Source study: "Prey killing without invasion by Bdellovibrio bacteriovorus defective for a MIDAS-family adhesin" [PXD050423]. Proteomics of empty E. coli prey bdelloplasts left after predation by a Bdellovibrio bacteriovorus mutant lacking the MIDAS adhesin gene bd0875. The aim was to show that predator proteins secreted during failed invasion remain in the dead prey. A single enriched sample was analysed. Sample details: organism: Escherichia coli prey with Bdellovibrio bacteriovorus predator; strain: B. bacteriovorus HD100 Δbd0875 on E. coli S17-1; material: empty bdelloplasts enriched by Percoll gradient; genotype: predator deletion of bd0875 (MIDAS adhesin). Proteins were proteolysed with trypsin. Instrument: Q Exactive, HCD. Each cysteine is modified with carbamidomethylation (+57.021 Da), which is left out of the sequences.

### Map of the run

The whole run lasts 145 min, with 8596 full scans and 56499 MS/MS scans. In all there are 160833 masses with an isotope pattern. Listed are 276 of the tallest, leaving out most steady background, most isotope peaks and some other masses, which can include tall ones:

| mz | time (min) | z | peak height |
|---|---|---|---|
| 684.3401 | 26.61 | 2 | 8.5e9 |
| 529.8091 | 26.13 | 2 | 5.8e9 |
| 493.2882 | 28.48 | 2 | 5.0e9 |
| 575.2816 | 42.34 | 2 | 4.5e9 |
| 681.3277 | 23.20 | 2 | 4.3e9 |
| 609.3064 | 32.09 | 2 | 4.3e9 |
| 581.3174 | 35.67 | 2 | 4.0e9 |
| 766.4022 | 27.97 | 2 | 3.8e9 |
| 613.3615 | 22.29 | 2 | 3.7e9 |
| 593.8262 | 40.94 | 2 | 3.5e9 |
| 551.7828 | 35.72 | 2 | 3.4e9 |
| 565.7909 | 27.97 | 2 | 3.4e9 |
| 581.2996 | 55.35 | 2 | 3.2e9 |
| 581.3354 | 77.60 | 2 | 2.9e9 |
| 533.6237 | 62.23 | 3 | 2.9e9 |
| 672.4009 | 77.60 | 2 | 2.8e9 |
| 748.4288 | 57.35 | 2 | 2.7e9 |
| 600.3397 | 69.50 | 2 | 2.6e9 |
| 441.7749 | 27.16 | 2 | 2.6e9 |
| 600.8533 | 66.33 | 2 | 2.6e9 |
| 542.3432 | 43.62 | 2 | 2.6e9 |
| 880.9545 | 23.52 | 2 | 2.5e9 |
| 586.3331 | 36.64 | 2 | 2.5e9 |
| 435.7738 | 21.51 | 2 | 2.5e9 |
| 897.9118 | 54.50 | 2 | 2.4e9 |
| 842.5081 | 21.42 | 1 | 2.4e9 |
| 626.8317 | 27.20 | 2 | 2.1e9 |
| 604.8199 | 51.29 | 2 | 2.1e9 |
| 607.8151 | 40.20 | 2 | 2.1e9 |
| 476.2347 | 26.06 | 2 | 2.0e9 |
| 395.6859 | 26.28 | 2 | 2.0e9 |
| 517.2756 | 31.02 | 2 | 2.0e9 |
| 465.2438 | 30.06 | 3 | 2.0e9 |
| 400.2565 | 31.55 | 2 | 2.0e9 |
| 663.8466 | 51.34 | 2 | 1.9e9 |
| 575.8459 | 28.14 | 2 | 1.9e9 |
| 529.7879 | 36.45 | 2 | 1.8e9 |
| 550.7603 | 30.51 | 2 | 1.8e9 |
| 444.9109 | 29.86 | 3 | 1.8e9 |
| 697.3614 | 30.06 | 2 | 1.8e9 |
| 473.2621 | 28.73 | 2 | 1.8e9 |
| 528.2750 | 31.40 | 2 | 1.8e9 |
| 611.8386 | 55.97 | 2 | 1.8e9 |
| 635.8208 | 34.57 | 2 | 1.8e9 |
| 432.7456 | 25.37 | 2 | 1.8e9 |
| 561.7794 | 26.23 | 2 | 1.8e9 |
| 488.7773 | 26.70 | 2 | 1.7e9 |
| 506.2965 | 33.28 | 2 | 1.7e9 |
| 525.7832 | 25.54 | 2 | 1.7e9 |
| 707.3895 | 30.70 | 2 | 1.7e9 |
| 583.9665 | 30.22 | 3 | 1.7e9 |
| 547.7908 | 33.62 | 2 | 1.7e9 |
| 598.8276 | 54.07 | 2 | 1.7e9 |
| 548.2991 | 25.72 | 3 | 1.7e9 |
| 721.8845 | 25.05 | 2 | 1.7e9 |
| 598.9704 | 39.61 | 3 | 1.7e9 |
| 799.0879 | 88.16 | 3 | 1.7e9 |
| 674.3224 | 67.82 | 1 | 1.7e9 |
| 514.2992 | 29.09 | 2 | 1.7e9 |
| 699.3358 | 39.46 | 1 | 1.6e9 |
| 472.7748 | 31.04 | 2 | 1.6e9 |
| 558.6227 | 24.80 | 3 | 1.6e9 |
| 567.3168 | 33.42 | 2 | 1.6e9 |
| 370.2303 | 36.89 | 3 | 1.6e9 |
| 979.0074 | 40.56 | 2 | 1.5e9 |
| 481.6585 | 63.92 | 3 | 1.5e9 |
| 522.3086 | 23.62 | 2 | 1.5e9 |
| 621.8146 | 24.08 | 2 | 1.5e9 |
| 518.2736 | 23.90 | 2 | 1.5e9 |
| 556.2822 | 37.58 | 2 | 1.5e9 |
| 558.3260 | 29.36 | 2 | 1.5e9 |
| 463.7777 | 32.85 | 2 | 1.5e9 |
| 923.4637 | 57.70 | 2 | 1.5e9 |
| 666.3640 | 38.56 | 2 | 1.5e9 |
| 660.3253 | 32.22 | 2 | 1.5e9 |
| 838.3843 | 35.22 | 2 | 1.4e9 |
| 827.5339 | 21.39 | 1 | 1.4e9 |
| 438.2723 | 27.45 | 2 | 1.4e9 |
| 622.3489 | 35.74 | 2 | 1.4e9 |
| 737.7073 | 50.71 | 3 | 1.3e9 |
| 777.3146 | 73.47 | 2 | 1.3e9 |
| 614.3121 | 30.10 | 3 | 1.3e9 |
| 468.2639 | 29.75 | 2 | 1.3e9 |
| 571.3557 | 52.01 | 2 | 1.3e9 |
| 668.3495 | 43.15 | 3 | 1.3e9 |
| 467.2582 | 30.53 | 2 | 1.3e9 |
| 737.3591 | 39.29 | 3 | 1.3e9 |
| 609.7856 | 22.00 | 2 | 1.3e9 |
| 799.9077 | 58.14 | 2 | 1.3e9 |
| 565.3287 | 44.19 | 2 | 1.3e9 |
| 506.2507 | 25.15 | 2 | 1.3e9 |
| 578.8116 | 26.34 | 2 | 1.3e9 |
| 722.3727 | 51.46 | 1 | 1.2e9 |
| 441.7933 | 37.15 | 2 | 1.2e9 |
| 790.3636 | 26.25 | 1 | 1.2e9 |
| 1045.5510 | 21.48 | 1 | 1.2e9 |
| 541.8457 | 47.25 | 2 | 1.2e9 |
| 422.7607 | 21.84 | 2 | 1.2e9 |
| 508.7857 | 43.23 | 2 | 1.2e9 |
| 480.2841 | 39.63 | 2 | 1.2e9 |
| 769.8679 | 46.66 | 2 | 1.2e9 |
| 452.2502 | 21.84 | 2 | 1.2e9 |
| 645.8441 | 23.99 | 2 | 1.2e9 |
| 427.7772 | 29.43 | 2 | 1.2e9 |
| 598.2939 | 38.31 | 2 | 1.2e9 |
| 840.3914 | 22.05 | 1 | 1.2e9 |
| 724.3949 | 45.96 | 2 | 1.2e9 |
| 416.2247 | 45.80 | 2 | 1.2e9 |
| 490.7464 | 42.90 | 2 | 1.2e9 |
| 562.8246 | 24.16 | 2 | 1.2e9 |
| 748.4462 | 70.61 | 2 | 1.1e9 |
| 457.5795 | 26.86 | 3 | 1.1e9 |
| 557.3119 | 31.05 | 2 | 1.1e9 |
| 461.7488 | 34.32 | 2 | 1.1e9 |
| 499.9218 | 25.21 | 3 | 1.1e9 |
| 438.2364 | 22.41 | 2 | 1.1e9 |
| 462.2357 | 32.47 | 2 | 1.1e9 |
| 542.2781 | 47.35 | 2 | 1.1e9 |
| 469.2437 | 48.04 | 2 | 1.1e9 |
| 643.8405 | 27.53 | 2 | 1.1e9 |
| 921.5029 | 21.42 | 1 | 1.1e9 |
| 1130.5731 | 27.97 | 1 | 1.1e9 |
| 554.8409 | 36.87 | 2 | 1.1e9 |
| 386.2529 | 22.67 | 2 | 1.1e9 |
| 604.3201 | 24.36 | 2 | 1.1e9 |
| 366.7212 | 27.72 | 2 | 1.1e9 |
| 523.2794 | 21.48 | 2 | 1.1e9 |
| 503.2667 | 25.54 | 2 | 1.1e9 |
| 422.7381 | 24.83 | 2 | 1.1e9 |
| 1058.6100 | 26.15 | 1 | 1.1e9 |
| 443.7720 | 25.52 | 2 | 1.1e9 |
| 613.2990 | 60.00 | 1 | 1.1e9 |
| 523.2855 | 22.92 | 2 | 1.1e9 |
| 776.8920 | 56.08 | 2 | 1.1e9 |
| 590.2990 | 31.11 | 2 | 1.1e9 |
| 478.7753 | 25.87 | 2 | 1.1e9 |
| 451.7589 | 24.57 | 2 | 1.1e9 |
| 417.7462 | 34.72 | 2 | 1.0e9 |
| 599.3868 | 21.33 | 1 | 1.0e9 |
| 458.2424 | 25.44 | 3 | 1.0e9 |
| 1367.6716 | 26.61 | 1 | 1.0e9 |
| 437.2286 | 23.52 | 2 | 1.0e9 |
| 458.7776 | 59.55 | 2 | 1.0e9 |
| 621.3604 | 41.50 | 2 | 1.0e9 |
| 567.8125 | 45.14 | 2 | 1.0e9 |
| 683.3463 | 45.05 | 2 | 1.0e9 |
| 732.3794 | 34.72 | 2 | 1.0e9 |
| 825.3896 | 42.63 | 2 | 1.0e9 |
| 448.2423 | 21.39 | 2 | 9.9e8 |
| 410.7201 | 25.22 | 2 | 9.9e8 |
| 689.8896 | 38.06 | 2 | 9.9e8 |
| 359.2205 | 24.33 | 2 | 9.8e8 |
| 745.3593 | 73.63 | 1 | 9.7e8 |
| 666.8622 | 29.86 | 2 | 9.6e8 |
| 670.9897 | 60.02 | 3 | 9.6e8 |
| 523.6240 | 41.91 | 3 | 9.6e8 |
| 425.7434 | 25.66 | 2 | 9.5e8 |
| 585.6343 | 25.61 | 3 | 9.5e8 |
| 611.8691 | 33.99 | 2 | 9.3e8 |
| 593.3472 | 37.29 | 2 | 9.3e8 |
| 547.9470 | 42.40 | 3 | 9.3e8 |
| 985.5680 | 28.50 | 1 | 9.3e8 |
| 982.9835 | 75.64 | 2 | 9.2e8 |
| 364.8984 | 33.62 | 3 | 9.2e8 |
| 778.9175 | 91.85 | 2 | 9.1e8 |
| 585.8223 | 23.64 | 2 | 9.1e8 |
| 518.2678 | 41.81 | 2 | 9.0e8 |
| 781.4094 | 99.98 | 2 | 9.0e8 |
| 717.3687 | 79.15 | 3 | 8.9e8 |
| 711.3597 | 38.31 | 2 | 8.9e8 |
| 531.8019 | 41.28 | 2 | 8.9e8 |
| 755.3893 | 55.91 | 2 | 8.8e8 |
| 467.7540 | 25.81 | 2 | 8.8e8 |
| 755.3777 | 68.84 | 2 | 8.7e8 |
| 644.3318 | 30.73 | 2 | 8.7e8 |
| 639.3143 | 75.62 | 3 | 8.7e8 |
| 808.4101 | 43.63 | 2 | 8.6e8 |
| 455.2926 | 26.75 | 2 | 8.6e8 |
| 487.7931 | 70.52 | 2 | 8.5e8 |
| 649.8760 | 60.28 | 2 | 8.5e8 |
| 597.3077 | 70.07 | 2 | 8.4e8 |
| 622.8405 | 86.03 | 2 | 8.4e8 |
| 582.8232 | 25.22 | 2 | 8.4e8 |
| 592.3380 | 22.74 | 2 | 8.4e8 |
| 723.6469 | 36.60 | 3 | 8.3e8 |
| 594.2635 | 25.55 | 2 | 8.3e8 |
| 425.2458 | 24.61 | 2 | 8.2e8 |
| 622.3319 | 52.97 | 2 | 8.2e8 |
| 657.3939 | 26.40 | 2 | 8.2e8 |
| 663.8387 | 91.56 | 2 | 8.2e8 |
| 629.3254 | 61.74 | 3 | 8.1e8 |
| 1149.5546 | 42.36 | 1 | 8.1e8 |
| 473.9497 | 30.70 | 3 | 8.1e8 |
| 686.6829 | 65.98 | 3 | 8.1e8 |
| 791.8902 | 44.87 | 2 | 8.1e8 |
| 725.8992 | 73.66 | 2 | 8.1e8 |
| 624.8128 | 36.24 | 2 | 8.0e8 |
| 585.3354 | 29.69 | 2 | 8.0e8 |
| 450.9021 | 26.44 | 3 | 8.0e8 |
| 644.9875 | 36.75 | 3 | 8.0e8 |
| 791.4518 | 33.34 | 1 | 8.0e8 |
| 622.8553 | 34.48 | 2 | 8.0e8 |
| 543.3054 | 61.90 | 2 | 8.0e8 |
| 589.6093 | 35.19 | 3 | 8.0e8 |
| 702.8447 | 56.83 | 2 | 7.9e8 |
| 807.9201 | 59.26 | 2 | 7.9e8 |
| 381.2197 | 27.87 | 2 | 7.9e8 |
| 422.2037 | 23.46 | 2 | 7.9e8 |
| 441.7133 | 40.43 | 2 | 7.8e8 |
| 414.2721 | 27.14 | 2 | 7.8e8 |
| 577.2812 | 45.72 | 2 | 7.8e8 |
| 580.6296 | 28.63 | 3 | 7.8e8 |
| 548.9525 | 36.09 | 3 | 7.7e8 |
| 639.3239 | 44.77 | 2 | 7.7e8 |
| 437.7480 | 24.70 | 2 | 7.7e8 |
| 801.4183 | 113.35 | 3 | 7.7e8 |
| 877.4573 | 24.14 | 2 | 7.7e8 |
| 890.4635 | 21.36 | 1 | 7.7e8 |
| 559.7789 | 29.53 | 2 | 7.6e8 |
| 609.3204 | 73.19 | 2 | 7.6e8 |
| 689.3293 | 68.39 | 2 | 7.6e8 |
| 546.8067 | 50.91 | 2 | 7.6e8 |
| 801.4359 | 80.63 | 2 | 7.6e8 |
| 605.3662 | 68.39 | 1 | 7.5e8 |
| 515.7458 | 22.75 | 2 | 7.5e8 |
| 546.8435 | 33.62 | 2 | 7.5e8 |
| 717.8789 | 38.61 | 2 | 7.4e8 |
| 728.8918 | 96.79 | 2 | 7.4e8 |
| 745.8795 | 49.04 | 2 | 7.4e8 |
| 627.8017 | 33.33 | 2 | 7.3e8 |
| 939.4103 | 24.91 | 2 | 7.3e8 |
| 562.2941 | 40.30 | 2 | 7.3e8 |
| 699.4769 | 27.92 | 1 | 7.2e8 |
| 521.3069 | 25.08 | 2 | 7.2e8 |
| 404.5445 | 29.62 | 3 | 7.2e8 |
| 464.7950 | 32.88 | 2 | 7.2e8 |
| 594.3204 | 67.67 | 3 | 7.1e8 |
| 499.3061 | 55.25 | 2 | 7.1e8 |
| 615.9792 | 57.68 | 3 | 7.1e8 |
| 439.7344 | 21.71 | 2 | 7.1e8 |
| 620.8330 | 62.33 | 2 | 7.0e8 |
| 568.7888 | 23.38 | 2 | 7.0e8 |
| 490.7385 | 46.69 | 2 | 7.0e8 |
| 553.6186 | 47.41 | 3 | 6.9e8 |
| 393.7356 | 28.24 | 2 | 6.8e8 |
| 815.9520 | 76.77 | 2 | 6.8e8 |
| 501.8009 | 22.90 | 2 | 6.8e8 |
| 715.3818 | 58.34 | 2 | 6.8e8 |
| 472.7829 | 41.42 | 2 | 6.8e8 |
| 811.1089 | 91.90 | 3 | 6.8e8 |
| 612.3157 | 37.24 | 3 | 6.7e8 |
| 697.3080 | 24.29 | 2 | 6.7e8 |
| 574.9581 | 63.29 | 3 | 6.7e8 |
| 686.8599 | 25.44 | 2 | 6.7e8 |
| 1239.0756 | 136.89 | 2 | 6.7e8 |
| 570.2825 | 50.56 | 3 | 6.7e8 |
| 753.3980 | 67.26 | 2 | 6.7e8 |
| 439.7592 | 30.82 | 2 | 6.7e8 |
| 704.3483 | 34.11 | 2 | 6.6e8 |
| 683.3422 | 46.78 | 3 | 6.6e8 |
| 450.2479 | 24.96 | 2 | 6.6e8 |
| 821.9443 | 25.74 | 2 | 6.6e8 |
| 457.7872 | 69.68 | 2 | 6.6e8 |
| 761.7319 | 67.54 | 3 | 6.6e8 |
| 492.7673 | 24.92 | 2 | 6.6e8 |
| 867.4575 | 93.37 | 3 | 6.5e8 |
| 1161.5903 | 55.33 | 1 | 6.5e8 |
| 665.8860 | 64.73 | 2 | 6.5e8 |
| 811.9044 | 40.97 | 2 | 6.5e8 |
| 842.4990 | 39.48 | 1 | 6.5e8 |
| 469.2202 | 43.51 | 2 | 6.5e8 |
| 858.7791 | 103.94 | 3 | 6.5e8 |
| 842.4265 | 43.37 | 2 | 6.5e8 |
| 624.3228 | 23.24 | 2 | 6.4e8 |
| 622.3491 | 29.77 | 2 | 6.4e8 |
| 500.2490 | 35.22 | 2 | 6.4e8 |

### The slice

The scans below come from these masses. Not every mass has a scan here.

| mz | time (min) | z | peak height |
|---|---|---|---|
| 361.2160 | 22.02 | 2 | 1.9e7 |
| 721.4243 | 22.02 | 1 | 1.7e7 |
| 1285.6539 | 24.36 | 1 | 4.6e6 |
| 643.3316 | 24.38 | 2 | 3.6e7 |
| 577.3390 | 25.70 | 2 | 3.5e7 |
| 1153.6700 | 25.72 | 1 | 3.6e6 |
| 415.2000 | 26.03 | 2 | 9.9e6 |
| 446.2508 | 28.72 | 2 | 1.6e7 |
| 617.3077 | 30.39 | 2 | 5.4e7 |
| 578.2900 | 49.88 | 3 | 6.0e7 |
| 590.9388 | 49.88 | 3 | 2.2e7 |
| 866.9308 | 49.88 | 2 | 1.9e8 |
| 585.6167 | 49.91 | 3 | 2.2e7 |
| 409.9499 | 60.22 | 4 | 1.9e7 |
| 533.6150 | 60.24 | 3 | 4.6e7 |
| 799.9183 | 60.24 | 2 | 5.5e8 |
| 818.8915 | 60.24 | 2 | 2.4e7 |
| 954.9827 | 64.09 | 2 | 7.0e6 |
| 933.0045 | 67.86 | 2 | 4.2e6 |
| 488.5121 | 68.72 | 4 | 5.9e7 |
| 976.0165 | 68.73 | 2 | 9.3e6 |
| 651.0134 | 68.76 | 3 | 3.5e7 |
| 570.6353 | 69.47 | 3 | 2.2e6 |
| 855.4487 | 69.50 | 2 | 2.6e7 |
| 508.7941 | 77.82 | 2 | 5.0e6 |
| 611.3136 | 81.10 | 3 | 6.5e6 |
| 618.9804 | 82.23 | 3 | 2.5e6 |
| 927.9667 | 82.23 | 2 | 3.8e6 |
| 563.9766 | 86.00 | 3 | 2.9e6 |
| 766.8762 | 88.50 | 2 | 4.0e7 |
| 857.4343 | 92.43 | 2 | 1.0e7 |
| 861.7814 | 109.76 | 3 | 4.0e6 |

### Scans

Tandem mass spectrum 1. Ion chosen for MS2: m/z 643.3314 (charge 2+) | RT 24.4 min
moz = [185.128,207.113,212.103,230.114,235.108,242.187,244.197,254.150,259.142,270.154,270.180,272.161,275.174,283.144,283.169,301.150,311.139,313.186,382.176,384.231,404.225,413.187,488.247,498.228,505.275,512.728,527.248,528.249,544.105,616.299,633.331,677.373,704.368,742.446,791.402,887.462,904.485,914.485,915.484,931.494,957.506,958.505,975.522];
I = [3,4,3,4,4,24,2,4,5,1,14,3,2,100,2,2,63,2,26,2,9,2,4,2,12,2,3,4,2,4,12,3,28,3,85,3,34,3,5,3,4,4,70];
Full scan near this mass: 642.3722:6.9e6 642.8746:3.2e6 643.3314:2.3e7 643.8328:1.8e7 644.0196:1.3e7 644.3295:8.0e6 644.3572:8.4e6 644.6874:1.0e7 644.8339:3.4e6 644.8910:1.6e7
Peaks accounted for: y4 (404.225) | y5 +T (505.275) | y6 +Q (633.331) | y7 +A (704.368) | y8 +S (791.402) | y9 +L (904.485) | y10 +A (975.522) | b2 +FY (311.139) | b3 +A (382.176) | y2-17 (259.142) | y5-17 (488.247) | y6-17 (616.299) | y9-17 (887.462) | y10-18 (957.506) | a2 (283.144) | internal AL (185.128) | internal YA-28 (207.113) | internal QT-18 (212.103) | internal QT (230.114) | internal YA (235.108) | internal ALS-18 (254.150) | internal ALS (272.161) | internal AQT (301.150) | y10-18+i (958.505)
Potential peptides:
1) FYALSAQTGATR 99%

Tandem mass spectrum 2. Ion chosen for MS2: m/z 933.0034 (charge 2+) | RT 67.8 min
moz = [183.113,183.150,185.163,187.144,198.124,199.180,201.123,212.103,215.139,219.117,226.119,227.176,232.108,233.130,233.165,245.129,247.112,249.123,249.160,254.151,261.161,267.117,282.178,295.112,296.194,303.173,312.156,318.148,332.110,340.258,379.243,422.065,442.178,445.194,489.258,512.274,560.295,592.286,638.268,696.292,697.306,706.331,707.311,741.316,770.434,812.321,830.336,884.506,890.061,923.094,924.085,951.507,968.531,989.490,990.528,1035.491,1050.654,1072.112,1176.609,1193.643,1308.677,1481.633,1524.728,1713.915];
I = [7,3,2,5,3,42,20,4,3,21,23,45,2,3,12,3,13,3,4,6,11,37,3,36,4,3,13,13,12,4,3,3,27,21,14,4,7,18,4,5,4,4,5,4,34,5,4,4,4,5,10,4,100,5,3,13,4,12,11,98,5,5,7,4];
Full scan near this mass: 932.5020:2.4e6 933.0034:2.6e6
Peaks accounted for: y2 +QR (303.173) | y3 +W (489.258) | y4 +A (560.295) | y6 +PL (770.434) | y8 +PT (968.531) | y10 +PQ (1193.643) | y11 +D (1308.677) | y13 +SE (1524.728) | b2 +LI (227.176) | b3 +L (340.258) | y8-17 (951.507) | y10-17 (1176.609) | a2 (199.180) | internal LS-18 (183.113) | internal PQ-28 (198.124) | internal LS (201.123) | internal PQ (226.119) | internal SED (332.110) | internal LSED (445.194)
Potential peptides:
1) LILSEDPQPTPLAWQR via the M+1 peak 99%

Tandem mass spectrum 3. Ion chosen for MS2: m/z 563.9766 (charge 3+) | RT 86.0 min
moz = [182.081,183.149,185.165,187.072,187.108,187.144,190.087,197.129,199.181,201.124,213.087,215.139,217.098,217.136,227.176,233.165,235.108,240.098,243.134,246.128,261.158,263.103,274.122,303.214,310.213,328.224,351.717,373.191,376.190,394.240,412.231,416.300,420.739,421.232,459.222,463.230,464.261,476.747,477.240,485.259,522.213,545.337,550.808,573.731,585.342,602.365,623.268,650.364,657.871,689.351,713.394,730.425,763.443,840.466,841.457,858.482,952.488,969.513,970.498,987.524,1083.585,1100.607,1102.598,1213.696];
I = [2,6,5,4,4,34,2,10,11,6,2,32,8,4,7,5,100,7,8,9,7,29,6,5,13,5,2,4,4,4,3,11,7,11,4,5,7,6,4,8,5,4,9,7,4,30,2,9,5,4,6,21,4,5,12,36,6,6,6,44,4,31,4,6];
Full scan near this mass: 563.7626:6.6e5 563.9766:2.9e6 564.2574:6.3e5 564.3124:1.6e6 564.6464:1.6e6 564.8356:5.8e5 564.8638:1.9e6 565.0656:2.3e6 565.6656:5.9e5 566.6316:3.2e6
Peaks accounted for: y2 +KR (303.214) | y3 +L (416.300) | y4 +E (545.337) | y5 +G (602.365) | y6 +Q (730.425) | y7 +Q (858.482) | y8 +E (987.524) | y9 +L (1100.607) | y9(2+) (550.808) | y10 +L (1213.696) | y11(2+) +T (657.871) | b2 +DF (263.103) | b3 +L (376.190) | b4 +T (477.240) | y5-17 (585.342) | y6-17 (713.394) | y7-18 (840.466) | y7-17 (841.457) | y7-18(2+) (420.739) | y7-17(2+) (421.232) | y8-18 (969.513) | y8-17 (970.498) | y8-18(2+) (485.259) | y9-17 (1083.585) | b4-18 (459.222) | a2 (235.108) | internal GE (187.072) | internal LT-28 (187.144) | internal LT-18 (197.129) | internal LL-28 (199.181) | internal LT (215.139) | internal LL (227.176) | internal FL-28 (233.165) | internal LE (243.134) | internal FL (261.158) | internal LTL-18 (310.213) | internal LTL (328.224)
Potential peptides:
1) DFLTLLEQQGELKR 99%

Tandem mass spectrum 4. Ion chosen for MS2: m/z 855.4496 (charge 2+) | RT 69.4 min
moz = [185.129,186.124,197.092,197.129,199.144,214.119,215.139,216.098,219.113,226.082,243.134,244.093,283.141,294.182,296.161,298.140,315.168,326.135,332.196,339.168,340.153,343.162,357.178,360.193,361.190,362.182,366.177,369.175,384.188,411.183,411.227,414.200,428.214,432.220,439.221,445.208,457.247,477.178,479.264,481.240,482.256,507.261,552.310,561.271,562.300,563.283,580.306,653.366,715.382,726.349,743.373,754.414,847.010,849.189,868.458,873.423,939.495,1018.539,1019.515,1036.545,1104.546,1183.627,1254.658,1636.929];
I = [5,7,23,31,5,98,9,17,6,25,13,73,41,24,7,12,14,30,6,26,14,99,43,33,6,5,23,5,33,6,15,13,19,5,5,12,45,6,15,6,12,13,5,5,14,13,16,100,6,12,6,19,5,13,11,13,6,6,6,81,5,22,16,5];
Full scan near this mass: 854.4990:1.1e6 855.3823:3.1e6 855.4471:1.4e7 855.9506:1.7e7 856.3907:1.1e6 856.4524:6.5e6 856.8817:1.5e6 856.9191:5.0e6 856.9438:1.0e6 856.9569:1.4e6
Peaks accounted for: y2 +FK (294.182) | y3 +Y (457.247) | y5 +PV (653.366) | y6 +T (754.414) | y7 +N (868.458) | y8 +A (939.495) | y9 +P (1036.545) | y10 +F (1183.627) | y11 +A (1254.658) | b2 +VN (214.119) | b3 +E (343.162) | y9-18 (1018.539) | y9-17 (1019.515) | b2-17 (197.092) | b3-17 (326.135) | b4-17 (439.221) | a2 (186.124) | a3 (315.168) | internal IA (185.129) | internal PV (197.129) | internal EI-28 (215.139) | internal NT (216.098) | internal AF (219.113) | internal NE-18 (226.082) | internal EI (243.134) | internal NE (244.093) | internal PAN (283.141) | internal IAF (332.196) | internal NEI-18 (339.168) | internal NEI (357.178) | internal PVY (360.193) | internal PANT (384.188) | internal NEIA (428.214) | internal PANTP (481.240) | internal PVYF (507.261) | internal PANTPV (580.306)
Potential peptides:
1) VNEIAFPANTPVYFK 99%

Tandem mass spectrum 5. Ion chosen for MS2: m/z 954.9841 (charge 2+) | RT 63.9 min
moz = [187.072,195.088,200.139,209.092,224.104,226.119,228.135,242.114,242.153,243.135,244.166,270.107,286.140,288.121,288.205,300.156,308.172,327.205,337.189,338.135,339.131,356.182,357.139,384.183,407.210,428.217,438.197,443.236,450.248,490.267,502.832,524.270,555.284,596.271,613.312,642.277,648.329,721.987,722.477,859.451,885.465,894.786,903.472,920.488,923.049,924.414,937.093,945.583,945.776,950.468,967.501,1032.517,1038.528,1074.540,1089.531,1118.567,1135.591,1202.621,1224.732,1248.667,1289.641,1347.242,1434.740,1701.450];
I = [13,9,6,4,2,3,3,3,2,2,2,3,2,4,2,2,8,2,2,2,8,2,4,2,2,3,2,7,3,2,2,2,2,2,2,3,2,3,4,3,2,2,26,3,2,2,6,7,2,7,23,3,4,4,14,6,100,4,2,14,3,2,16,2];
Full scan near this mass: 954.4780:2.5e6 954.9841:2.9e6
Peaks accounted for: y3 +FQR (450.248) | y4 +Y (613.312) | y8 (967.501) | y10 +PA (1135.591) | y11 +L (1248.667) | y13 +GE (1434.740) | b2 +GE (187.072) | b3 +T (288.121) | b11 (1038.528) | y8-17 (950.468) | y10-17 (1118.567) | b3-18 (270.107) | b4-18 (357.139) | b7-18 (642.277) | internal PGS-18 (224.104) | internal APG (226.119) | internal PGS (242.114) | internal EL (243.135) | internal VGE (286.140) | internal GEL (300.156)
Potential peptides:
1) GETSVGELPAPGSLYFQR via the M+1 peak 99%

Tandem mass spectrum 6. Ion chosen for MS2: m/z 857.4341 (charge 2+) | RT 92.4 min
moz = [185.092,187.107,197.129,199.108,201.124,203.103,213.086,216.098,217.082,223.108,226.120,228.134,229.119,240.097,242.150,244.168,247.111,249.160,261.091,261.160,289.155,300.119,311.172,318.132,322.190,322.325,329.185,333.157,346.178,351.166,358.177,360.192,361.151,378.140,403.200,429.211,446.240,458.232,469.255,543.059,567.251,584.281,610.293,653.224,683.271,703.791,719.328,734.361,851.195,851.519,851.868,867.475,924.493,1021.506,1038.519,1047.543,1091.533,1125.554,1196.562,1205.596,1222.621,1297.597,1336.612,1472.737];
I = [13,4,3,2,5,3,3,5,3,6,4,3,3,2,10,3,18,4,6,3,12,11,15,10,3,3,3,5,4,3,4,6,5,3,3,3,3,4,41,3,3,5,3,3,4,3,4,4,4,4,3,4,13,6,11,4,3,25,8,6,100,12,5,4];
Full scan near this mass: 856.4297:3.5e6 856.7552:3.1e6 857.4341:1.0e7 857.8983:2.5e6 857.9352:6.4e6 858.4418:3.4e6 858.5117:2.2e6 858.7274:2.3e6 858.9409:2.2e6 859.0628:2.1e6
Peaks accounted for: y2 +FR (322.190) | y3 +F (469.255) | y4 +D (584.281) | y7 +GII (867.475) | y8 +G (924.493) | y9 +N (1038.519) | y10 +S (1125.554) | y11 +P (1222.621) | y13 +SY (1472.737) | b3 +LGA (242.150) | b4 +S (329.185) | y4-17 (567.251) | y9-17 (1021.506) | y11-17 (1205.596) | b4-18 (311.172) | internal PS (185.092) | internal ID-28 (201.124) | internal GAS (216.098) | internal GGI (228.134) | internal ID (229.119)
Potential peptides:
1) LGASYPSNGGIIDFFR 99%

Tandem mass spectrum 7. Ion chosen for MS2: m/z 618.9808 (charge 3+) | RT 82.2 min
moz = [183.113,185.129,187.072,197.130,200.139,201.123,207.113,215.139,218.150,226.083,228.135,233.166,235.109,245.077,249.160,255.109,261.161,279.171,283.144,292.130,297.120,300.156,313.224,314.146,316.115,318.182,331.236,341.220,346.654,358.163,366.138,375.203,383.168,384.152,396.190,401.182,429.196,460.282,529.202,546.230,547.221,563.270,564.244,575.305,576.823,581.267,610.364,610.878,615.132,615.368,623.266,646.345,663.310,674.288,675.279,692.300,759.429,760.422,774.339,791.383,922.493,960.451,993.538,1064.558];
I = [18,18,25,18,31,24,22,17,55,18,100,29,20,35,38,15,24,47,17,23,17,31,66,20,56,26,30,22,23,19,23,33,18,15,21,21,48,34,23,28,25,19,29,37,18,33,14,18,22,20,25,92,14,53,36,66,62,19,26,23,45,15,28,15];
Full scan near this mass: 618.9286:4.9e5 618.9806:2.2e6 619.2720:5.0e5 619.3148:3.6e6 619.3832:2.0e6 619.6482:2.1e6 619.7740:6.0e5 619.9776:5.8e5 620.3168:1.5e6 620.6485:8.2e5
Peaks accounted for: y2 +AK (218.150) | y3 +I (331.236) | y4 +E (460.282) | y5 +D (575.305) | y6 +A (646.345) | y7 +L (759.429) | y8 +Y (922.493) | y9 +A (993.538) | y10 +A (1064.558) | b3 +QNA (314.146) | b4 +S (401.182) | b5 +Y (564.244) | b6 +Q (692.300) | b7 +V (791.383) | y2-18 (200.139) | y2-17 (201.123) | y3-18 (313.224) | b2-17 (226.083) | b3-17 (297.120) | b4-18 (383.168) | b4-17 (384.152) | b5-18 (546.230) | b5-17 (547.221) | b6-18 (674.288) | b6-17 (675.279) | b7-17 (774.339) | internal LA (185.129) | internal AD (187.072) | internal AY-28 (207.113) | internal QV (228.135) | internal AY (235.109) | internal DE (245.077) | internal YQ (292.130) | internal LAD (300.156) | internal ADE (316.115) | internal DEI (358.163)
Potential peptides:
1) QNASYQVAAYLADEIAK 99%

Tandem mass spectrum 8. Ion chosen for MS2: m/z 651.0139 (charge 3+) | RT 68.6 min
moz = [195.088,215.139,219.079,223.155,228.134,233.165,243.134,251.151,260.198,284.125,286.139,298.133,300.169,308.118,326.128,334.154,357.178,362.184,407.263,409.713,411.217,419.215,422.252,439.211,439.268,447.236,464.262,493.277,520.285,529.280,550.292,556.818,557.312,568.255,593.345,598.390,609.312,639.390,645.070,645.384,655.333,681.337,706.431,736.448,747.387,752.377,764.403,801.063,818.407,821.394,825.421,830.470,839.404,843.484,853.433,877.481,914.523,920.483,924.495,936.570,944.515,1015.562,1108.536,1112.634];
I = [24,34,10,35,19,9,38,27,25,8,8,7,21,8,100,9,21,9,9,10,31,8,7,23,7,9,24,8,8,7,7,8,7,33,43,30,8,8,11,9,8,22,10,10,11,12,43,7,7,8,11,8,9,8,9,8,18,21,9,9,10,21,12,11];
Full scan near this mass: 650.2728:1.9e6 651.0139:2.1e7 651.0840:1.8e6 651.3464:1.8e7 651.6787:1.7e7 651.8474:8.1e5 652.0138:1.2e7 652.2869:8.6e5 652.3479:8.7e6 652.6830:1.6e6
Peaks accounted for: y2 +LK (260.198) | y3 +F (407.263) | y4 +W (593.345) | y5 +I (706.431) | y6 +H (843.484) | y6(2+) (422.252) | y7 +A (914.523) | y8 +T (1015.562) | y9 +P (1112.634) | y9(2+) (556.818) | b3 +MGH (326.128) | b4 +I (439.211) | b5 +E (568.255) | b6 +L (681.337) | b7 +A (752.377) | b8 +S (839.404) | b11 +PTA (1108.536) | b3-18 (308.118) | b8-18 (821.394) | a3 (298.133) | a4 (411.217) | internal SPT (286.139) | internal ASPT (357.178) | internal IWF (447.236) | internal HIEL (493.277) | internal PTAHI (520.285)
Potential peptides:
1) MGHIELASPTAHIWFLK 99%

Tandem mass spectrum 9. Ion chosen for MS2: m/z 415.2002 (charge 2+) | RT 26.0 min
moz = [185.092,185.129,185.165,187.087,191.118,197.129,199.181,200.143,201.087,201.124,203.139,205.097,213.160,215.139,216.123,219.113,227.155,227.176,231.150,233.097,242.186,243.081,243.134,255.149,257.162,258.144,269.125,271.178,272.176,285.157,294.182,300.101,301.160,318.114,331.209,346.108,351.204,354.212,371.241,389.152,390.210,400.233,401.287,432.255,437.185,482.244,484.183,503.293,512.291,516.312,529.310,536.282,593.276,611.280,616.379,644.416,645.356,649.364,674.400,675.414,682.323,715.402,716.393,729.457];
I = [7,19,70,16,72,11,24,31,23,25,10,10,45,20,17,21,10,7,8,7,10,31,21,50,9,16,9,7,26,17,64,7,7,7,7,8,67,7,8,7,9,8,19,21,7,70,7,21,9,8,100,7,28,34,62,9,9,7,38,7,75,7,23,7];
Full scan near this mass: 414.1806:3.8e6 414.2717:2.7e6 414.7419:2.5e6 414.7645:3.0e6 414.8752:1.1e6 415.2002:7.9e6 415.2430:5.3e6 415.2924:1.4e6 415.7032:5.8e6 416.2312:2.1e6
Peaks accounted for: y2 +FK (294.182) | y3 +G (351.204) | y4 +M (482.244) | y5 +E (611.280) | y6 +A (682.323) | b2 +FA (219.113) | y5-18 (593.276) | a2 (191.118) | internal EMG-18 (300.101) | internal EMG (318.114) | internal AEMG (389.152)
Potential peptides:
1) FAEMGFK 98%

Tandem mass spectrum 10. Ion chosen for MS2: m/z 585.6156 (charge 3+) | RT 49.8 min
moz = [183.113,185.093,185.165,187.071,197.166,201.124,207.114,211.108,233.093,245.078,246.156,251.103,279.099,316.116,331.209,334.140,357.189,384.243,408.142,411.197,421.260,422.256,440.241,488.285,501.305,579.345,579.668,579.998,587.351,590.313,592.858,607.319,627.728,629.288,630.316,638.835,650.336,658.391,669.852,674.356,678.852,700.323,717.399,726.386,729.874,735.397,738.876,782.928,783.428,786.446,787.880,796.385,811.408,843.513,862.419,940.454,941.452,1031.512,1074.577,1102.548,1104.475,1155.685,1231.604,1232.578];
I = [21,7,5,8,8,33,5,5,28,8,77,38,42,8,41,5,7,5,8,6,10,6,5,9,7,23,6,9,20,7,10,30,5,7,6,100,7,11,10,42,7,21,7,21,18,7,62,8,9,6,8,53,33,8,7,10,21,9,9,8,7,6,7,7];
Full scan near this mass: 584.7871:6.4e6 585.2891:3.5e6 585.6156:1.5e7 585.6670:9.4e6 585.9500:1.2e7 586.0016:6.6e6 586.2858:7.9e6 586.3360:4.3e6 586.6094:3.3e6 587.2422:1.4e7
Peaks accounted for: -
Potential peptides: unassigned

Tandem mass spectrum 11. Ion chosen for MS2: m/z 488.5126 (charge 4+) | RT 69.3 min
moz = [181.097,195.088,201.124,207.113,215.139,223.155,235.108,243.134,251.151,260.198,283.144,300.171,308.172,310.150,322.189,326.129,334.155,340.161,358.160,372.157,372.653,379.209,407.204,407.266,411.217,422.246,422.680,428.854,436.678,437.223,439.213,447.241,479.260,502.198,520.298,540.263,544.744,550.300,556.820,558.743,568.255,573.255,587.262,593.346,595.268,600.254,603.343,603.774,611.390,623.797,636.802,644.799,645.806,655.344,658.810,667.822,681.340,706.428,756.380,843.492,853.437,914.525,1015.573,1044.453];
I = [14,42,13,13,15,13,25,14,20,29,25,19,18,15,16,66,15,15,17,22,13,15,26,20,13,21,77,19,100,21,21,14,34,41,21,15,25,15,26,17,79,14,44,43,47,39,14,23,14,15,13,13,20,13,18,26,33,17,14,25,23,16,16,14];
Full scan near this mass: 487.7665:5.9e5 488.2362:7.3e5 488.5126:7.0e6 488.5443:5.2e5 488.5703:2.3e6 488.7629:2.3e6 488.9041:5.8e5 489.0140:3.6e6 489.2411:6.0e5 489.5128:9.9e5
The same neutral mass as scan 8, at another charge. Shared peaks include scan 8's y3, y4, y5, y6, y6(2+), y7, y8 and y9(2+).
Peaks accounted for: y2 +LK (260.198) | y3 +F (407.266) | y4 +W (593.346) | y5 +I (706.428) | y6 +H (843.492) | y6(2+) (422.246) | y7 +A (914.525) | y8 +T (1015.573) | y9(2+) +P (556.820) | b3 +MGH (326.129) | b4 +I (439.213) | b5 +E (568.255) | b6 +L (681.340) | a4 (411.217) | a5 (540.263) | internal GHI (308.172) | internal TAH (310.150) | internal AHI (322.189) | internal PTAH (407.204) | internal IWF (447.241)
Potential peptides:
1) MGHIELASPTAHIWFLK 99%

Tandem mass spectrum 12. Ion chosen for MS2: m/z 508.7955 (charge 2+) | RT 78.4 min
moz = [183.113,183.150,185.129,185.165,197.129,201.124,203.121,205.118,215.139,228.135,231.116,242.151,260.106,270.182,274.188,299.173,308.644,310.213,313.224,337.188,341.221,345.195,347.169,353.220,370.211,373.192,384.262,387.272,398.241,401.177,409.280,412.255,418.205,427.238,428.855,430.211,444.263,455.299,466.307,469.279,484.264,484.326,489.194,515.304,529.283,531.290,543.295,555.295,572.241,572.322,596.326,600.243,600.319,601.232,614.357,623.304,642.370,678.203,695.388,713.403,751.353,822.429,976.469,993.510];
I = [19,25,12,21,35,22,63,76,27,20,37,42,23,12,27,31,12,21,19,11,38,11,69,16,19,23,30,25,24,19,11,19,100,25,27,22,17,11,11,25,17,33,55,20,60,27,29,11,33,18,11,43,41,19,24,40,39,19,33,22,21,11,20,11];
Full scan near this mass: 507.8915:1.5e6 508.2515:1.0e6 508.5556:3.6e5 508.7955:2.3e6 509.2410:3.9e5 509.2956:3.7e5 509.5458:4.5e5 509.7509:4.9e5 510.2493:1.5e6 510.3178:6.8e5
Peaks accounted for: y2 +VS (205.118) | b2 +VM (231.116) | b6 (529.283) | b7 +I (642.370) | b8 +A (713.403) | b8-18 (695.388) | a2 (203.121)
Potential peptides:
1) VMAGLGIAVVS 99%

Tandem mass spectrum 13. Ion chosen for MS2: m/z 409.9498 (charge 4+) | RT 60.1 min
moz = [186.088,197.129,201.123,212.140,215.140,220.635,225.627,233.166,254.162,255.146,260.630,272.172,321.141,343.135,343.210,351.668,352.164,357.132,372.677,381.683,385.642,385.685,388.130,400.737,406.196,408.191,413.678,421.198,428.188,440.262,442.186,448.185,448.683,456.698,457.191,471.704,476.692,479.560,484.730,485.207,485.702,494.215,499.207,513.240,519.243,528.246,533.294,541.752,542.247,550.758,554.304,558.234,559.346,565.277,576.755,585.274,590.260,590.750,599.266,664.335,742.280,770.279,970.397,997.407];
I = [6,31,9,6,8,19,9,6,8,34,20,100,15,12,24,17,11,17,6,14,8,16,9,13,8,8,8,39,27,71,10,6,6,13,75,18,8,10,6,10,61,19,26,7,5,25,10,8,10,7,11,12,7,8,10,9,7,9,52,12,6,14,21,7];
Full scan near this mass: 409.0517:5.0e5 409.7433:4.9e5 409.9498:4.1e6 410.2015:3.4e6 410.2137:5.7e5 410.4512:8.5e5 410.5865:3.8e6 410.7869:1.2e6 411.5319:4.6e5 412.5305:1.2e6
Peaks accounted for: y2 +PR (272.172) | y3 +A (343.210) | y4 +P (440.262) | y4(2+) (220.635) | y5 +N (554.304) | b2 +SL (201.123) | b9 (970.397) | y2-18 (254.162) | y2-17 (255.146)
Potential peptides:
1) SLGQFNLDGINPAPR, carrying a calcium ion in place of two protons (+37.947 Da) at an undetermined site 40%

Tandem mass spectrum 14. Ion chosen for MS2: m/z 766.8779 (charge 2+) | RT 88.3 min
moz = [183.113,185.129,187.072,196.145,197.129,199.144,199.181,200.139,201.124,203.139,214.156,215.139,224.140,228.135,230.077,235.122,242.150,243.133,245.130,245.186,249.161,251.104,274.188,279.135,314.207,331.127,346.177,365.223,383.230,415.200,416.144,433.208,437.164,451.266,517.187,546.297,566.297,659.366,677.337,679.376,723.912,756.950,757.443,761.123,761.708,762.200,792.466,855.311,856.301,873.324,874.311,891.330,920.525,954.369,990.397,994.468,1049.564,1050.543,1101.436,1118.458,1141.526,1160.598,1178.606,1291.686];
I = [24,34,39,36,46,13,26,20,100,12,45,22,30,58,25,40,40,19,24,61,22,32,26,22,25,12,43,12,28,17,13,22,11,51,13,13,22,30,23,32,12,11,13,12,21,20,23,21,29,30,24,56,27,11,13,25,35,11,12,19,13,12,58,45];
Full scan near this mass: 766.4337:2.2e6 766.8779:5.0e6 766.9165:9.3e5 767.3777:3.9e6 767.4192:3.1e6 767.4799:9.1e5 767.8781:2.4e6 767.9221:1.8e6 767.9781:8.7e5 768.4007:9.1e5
Peaks accounted for: y2 +LL (245.186) | b2 +DA (187.072) | b4 +ND (416.144) | b5 +T (517.187) | b9 (891.330) | b10 +V (990.397) | b11 +Q (1118.458) | b9-18 (873.324) | b9-17 (874.311) | b11-17 (1101.436)
Potential peptides:
1) DANDTGSTEVQVALL 99%

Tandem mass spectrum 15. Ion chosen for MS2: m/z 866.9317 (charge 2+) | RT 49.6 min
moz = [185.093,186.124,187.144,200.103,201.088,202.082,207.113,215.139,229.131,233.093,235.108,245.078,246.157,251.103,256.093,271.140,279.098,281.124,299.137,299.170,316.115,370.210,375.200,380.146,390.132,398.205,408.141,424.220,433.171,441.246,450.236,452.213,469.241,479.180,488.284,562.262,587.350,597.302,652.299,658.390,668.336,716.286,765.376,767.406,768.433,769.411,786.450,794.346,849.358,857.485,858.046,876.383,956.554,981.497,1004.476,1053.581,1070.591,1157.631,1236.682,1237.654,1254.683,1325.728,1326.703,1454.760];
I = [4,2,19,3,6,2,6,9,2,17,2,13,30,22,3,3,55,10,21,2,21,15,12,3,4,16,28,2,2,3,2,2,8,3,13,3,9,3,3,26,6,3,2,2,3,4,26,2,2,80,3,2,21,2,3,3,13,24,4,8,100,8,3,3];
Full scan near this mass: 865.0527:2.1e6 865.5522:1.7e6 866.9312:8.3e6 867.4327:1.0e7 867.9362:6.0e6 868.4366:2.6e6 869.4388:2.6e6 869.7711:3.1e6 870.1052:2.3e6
Peaks accounted for: y2 +AR (246.157) | y3 +E (375.200) | y4 +I (488.284) | y5 +V (587.350) | y6 +A (658.390) | y7 +Q (786.450) | y8 +A (857.485) | y9 +V (956.554) | y10 +N (1070.591) | y11 +S (1157.631) | y12 +P (1254.683) | y13 +A (1325.728) | y14 +E (1454.760) | b2 +YD (279.098) | b3 +E (408.141) | b4 +A (479.180) | b8 (876.383) | y2-17 (229.131) | y7-18 (768.433) | y10-17 (1053.581) | y12-18 (1236.682) | y12-17 (1237.654) | b3-18 (390.132) | a2 (251.103) | a3 (380.146) | internal PS (185.093) | internal AQ (200.103) | internal EA (201.088) | internal SN (202.082) | internal DE (245.078) | internal AQA (271.140) | internal PSN-18 (281.124) | internal PSN (299.137) | internal VAQ (299.170) | internal DEA (316.115) | internal VAQA (370.210) | internal PSNV (398.205) | internal PSNVA (469.241) | internal PSNVAQ (597.302)
Potential peptides:
1) YDEAPSNVAQAVIEAR 99%

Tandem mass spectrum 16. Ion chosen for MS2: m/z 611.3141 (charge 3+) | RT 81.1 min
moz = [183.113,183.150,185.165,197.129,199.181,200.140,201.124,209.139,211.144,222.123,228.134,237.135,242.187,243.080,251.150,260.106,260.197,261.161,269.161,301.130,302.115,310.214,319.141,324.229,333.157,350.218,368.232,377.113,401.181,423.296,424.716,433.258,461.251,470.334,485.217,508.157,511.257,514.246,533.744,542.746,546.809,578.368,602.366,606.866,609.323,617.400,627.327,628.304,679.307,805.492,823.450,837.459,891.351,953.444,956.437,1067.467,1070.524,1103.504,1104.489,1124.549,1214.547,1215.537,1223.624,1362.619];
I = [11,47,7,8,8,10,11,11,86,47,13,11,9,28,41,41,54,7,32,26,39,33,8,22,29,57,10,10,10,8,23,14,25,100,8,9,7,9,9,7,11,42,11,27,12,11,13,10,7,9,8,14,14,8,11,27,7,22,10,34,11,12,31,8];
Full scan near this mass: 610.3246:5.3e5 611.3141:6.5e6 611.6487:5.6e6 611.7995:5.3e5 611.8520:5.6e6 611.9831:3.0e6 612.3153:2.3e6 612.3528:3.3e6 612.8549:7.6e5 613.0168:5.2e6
Peaks accounted for: y2 +LK (260.197) | y4 +PL (470.334) | y5 +F (617.400) | y9 (1124.549) | y10 +V (1223.624) | b2 +MQ (260.106) | b5 +VLH (609.323) | b9(2+) (542.746) | b10 +M (1215.537) | b11 +F (1362.619) | y2-18 (242.187) | b2-17 (243.080) | b9-17 (1067.467) | b9-18(2+) (533.744) | internal PLL (324.229) | internal VLH (350.218) | internal CSE (377.113) | internal CSEM (508.157)
Potential peptides:
1) MQVLHVCSEMFPLLK 99%

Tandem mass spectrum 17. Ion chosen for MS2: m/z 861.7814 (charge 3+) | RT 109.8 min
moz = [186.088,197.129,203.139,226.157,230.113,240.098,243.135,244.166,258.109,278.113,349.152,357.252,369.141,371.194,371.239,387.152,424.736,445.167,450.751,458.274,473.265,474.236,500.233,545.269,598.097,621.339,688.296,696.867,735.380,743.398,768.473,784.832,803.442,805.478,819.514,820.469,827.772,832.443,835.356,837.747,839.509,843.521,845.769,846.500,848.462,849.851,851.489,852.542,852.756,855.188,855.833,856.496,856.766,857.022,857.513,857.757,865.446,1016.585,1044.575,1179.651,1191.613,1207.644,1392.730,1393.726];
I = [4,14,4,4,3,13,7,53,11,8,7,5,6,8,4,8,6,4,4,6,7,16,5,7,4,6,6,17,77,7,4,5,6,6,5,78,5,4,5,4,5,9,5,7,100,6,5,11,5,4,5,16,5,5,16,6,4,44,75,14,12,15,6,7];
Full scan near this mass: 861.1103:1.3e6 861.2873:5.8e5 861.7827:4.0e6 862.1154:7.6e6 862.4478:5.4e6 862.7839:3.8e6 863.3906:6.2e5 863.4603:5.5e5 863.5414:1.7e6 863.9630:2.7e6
Peaks accounted for: y2 +PK (244.166) | y3 +I (357.252) | y6 +EQE (743.398) | y10 (1191.613) | b3 +RTI (371.239) | b4 +S (458.274) | b5 +Y (621.339) | b6 +N (735.380) | b7 +L (848.462) | b7(2+) (424.736) | b8(2+) +P (473.265) | b9 +V (1044.575) | b10 +Y (1207.644) | b12 +NA (1392.730) | b12(2+) (696.867) | y2-18 (226.157) | a7 (820.469) | a9 (1016.585) | a10 (1179.651) | internal NA (186.088) | internal PV (197.129) | internal EQ-28 (230.113) | internal EQ-18 (240.098) | internal IE (243.135) | internal EQ (258.109) | internal YN (278.113) | internal YNA (349.152) | internal EQE-18 (369.141) | internal IEQ (371.194) | internal EQE (387.152) | internal PVYN (474.236) | internal IEQE (500.233) | b12+i (1393.726)
Potential peptides:
1) RTISYNLPVYNAFGMIEQEIPK 99%

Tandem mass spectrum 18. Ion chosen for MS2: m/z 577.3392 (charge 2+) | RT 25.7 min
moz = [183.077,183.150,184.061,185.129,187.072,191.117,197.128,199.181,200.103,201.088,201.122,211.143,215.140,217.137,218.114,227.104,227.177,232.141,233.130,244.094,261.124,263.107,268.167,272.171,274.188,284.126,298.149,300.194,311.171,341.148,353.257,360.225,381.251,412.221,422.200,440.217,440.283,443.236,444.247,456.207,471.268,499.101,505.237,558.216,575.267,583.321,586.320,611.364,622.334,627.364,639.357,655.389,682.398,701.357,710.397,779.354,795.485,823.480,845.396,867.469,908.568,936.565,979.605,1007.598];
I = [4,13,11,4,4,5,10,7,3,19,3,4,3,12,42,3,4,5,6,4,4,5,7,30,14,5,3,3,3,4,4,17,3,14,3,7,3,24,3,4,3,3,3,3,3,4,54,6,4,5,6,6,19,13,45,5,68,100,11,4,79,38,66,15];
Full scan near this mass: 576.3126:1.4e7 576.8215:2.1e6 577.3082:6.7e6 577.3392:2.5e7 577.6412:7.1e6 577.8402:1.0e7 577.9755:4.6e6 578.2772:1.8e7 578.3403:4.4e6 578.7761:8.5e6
Peaks accounted for: y2 +AQ (218.114) | b5 (443.236) | b7 +PV (639.357) | b8 +A (710.397) | b9 +L (823.480) | b10 +L (936.565) | b11 +A (1007.598) | y2-18 (200.103) | y2-17 (201.088) | b7-17 (622.334) | a7 (611.364) | a8 (682.398) | a9 (795.485) | a10 (908.568) | a11 (979.605) | internal PVA (268.167) | internal PVAL (381.251)
Potential peptides:
1) GATGRPVALLAQ 99%

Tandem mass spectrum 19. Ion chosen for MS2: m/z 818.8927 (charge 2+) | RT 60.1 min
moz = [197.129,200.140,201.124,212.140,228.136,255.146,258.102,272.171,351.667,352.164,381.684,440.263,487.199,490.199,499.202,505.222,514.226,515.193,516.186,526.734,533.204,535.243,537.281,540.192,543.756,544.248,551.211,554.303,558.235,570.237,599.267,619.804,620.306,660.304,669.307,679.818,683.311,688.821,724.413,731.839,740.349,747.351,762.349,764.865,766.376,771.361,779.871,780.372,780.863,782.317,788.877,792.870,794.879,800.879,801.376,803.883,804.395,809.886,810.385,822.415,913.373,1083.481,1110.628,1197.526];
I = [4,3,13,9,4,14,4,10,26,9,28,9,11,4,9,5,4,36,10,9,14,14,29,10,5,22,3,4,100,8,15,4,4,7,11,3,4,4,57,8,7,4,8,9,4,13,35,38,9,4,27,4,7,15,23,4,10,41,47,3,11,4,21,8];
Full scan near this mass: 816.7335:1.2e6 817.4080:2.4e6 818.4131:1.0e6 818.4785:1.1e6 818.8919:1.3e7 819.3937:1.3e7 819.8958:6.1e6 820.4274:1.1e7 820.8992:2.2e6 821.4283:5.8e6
Peaks accounted for: y2 +PR (272.171) | y4 +PA (440.263) | y5 +N (554.303) | y7 +GI (724.413) | b2 +SL (201.124) | b8 (913.373) | b10 +GI (1083.481) | b11 +N (1197.526) | y2-17 (255.146) | y5-17 (537.281) | y10-18(2+) (543.756) | y10-17(2+) (544.248) | y14-18(2+) (766.376) | parent-18(2+) (809.886) | parent-17(2+) (810.385)
Potential peptides:
1) SLGQFNLDGINPAPR, carrying a calcium ion in place of two protons (+37.947 Da) at an undetermined site 25%

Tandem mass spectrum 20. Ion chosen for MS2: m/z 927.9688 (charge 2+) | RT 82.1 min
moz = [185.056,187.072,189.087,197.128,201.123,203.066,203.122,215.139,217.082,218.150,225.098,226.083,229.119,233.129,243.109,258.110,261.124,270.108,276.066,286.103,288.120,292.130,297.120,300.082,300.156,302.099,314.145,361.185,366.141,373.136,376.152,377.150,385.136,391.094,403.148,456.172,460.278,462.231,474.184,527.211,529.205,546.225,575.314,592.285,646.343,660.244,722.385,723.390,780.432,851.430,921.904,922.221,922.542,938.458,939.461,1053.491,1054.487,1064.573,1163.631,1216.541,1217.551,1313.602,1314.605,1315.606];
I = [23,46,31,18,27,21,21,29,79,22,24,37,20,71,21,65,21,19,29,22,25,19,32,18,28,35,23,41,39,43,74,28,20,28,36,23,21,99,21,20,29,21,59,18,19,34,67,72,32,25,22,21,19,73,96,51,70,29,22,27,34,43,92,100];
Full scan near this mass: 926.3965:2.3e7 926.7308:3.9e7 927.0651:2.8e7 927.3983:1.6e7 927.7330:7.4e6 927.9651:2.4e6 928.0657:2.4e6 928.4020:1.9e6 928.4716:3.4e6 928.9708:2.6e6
The same neutral mass as scan 7, in a different charge state and at about the same time. Recurring here: that scan's b3, y2, y4, y5, y6 and y10.
Peaks accounted for: y2 +AK (218.150) | y4 +EI (460.278) | y5 +D (575.314) | y6 +A (646.343) | y10 (1064.573) | y11 +V (1163.631) | b2 +QN (243.109) | b3 +A (314.145) | y2-17 (201.123) | b2-18 (225.098) | b2-17 (226.083) | b3-17 (297.120) | b5-18 (546.225)
Potential peptides:
1) QNASYQVAAYLADEIAK 90%

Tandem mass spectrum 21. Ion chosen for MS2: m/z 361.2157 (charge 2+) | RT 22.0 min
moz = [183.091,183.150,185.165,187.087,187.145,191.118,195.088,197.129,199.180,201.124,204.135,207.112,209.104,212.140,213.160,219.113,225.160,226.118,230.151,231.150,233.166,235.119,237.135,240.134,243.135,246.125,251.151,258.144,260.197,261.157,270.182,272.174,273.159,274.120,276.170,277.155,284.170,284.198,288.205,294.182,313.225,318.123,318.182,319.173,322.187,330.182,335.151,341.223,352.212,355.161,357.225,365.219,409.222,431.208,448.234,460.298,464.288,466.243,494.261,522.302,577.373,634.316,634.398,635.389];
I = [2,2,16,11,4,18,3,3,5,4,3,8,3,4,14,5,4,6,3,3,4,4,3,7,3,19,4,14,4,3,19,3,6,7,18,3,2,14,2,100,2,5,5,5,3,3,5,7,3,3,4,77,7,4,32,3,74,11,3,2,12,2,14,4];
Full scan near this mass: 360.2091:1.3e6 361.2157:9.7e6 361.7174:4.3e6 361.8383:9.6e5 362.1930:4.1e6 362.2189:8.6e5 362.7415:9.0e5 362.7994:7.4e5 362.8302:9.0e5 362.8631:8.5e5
Peaks accounted for: y2 +FK (294.182) | y3 +A (365.219) | y4 +V (464.288) | y5 +I (577.373) | y6 +G (634.398) | b3 +SGI (258.144) | y2-18 (276.170) | y2-17 (277.155) | b3-18 (240.134) | a3 (230.151) | parent-18(2+) (352.212) | internal IV-28 (185.165) | internal AF-28 (191.118) | internal IV (213.160) | internal AF (219.113) | internal GIV (270.182) | internal IVA (284.198) | internal VAF (318.182)
Potential peptides:
1) SGIVAFK 99%

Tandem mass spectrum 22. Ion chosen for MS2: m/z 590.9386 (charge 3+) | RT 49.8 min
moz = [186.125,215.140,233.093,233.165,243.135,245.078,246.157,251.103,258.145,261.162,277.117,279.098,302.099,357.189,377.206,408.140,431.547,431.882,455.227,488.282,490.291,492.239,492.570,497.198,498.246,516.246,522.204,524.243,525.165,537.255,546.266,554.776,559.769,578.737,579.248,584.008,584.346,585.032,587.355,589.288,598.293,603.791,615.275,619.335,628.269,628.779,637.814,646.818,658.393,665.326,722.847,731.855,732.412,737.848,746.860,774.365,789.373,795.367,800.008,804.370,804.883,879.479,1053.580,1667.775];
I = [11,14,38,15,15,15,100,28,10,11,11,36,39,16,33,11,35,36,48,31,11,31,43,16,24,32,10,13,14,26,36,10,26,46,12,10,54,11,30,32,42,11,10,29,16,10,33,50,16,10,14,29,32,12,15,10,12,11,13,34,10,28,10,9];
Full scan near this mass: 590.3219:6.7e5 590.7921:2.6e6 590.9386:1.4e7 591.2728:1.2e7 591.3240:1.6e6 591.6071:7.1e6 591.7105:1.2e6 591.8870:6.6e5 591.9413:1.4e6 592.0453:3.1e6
Peaks accounted for: -
Potential peptides: no confident match

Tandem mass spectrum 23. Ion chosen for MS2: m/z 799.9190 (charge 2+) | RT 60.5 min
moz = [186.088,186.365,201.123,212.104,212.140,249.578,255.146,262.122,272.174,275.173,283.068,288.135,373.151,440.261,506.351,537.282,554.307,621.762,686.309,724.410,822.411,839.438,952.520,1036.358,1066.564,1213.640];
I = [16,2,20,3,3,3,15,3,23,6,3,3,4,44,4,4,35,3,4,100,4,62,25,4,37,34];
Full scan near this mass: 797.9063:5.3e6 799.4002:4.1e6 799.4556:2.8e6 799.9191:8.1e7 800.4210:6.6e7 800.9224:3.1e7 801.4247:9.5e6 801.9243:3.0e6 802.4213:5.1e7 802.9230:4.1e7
Peaks accounted for: y2 +PR (272.174) | y4 +PA (440.261) | y5 +N (554.307) | y7 +GI (724.410) | y8 +D (839.438) | y9 +L (952.520) | y10 +N (1066.564) | y11 +F (1213.640) | b2 +SL (201.123) | y2-17 (255.146) | y5-17 (537.282) | y8-17 (822.411) | internal GQ (186.088) | internal NP (212.104)
Potential peptides:
1) SLGQFNLDGINPAPR 99%

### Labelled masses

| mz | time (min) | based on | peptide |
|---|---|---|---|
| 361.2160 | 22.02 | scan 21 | SGIVAFK |
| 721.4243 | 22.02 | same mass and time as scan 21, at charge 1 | SGIVAFK |
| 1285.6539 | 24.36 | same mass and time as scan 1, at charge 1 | FYALSAQTGATR |
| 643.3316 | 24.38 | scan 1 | FYALSAQTGATR |
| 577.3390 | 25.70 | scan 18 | GATGRPVALLAQ |
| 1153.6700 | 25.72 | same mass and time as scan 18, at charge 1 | GATGRPVALLAQ |
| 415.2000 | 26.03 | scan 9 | FAEMGFK |
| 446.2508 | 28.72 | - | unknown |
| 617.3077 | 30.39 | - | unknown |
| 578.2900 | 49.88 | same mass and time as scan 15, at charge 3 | YDEAPSNVAQAVIEAR |
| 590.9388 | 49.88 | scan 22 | unknown |
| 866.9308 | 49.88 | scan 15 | YDEAPSNVAQAVIEAR |
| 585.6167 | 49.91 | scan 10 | unknown |
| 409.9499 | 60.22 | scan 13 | SLGQFNLDGINPAPR and a calcium ion in place of two protons (+37.947 Da), position not fixed by the fragments (only a guess) |
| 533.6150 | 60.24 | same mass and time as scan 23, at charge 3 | SLGQFNLDGINPAPR |
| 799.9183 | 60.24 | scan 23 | SLGQFNLDGINPAPR |
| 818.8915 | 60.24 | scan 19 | SLGQFNLDGINPAPR and a calcium ion in place of two protons (+37.947 Da), position not fixed by the fragments (only a guess) |
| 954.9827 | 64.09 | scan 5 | GETSVGELPAPGSLYFQR via the M+1 peak |
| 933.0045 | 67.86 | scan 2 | LILSEDPQPTPLAWQR via the M+1 peak |
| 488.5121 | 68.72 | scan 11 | MGHIELASPTAHIWFLK |
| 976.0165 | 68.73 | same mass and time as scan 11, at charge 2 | MGHIELASPTAHIWFLK |
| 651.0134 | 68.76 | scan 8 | MGHIELASPTAHIWFLK |
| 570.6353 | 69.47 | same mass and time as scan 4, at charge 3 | VNEIAFPANTPVYFK |
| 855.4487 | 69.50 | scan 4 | VNEIAFPANTPVYFK |
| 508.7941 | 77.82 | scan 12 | VMAGLGIAVVS |
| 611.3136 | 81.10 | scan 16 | MQVLHVCSEMFPLLK |
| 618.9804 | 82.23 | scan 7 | QNASYQVAAYLADEIAK |
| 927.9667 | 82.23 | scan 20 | QNASYQVAAYLADEIAK |
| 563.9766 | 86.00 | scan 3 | DFLTLLEQQGELKR |
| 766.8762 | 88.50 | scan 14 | DANDTGSTEVQVALL |
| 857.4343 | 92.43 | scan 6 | LGASYPSNGGIIDFFR |
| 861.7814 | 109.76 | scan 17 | RTISYNLPVYNAFGMIEQEIPK |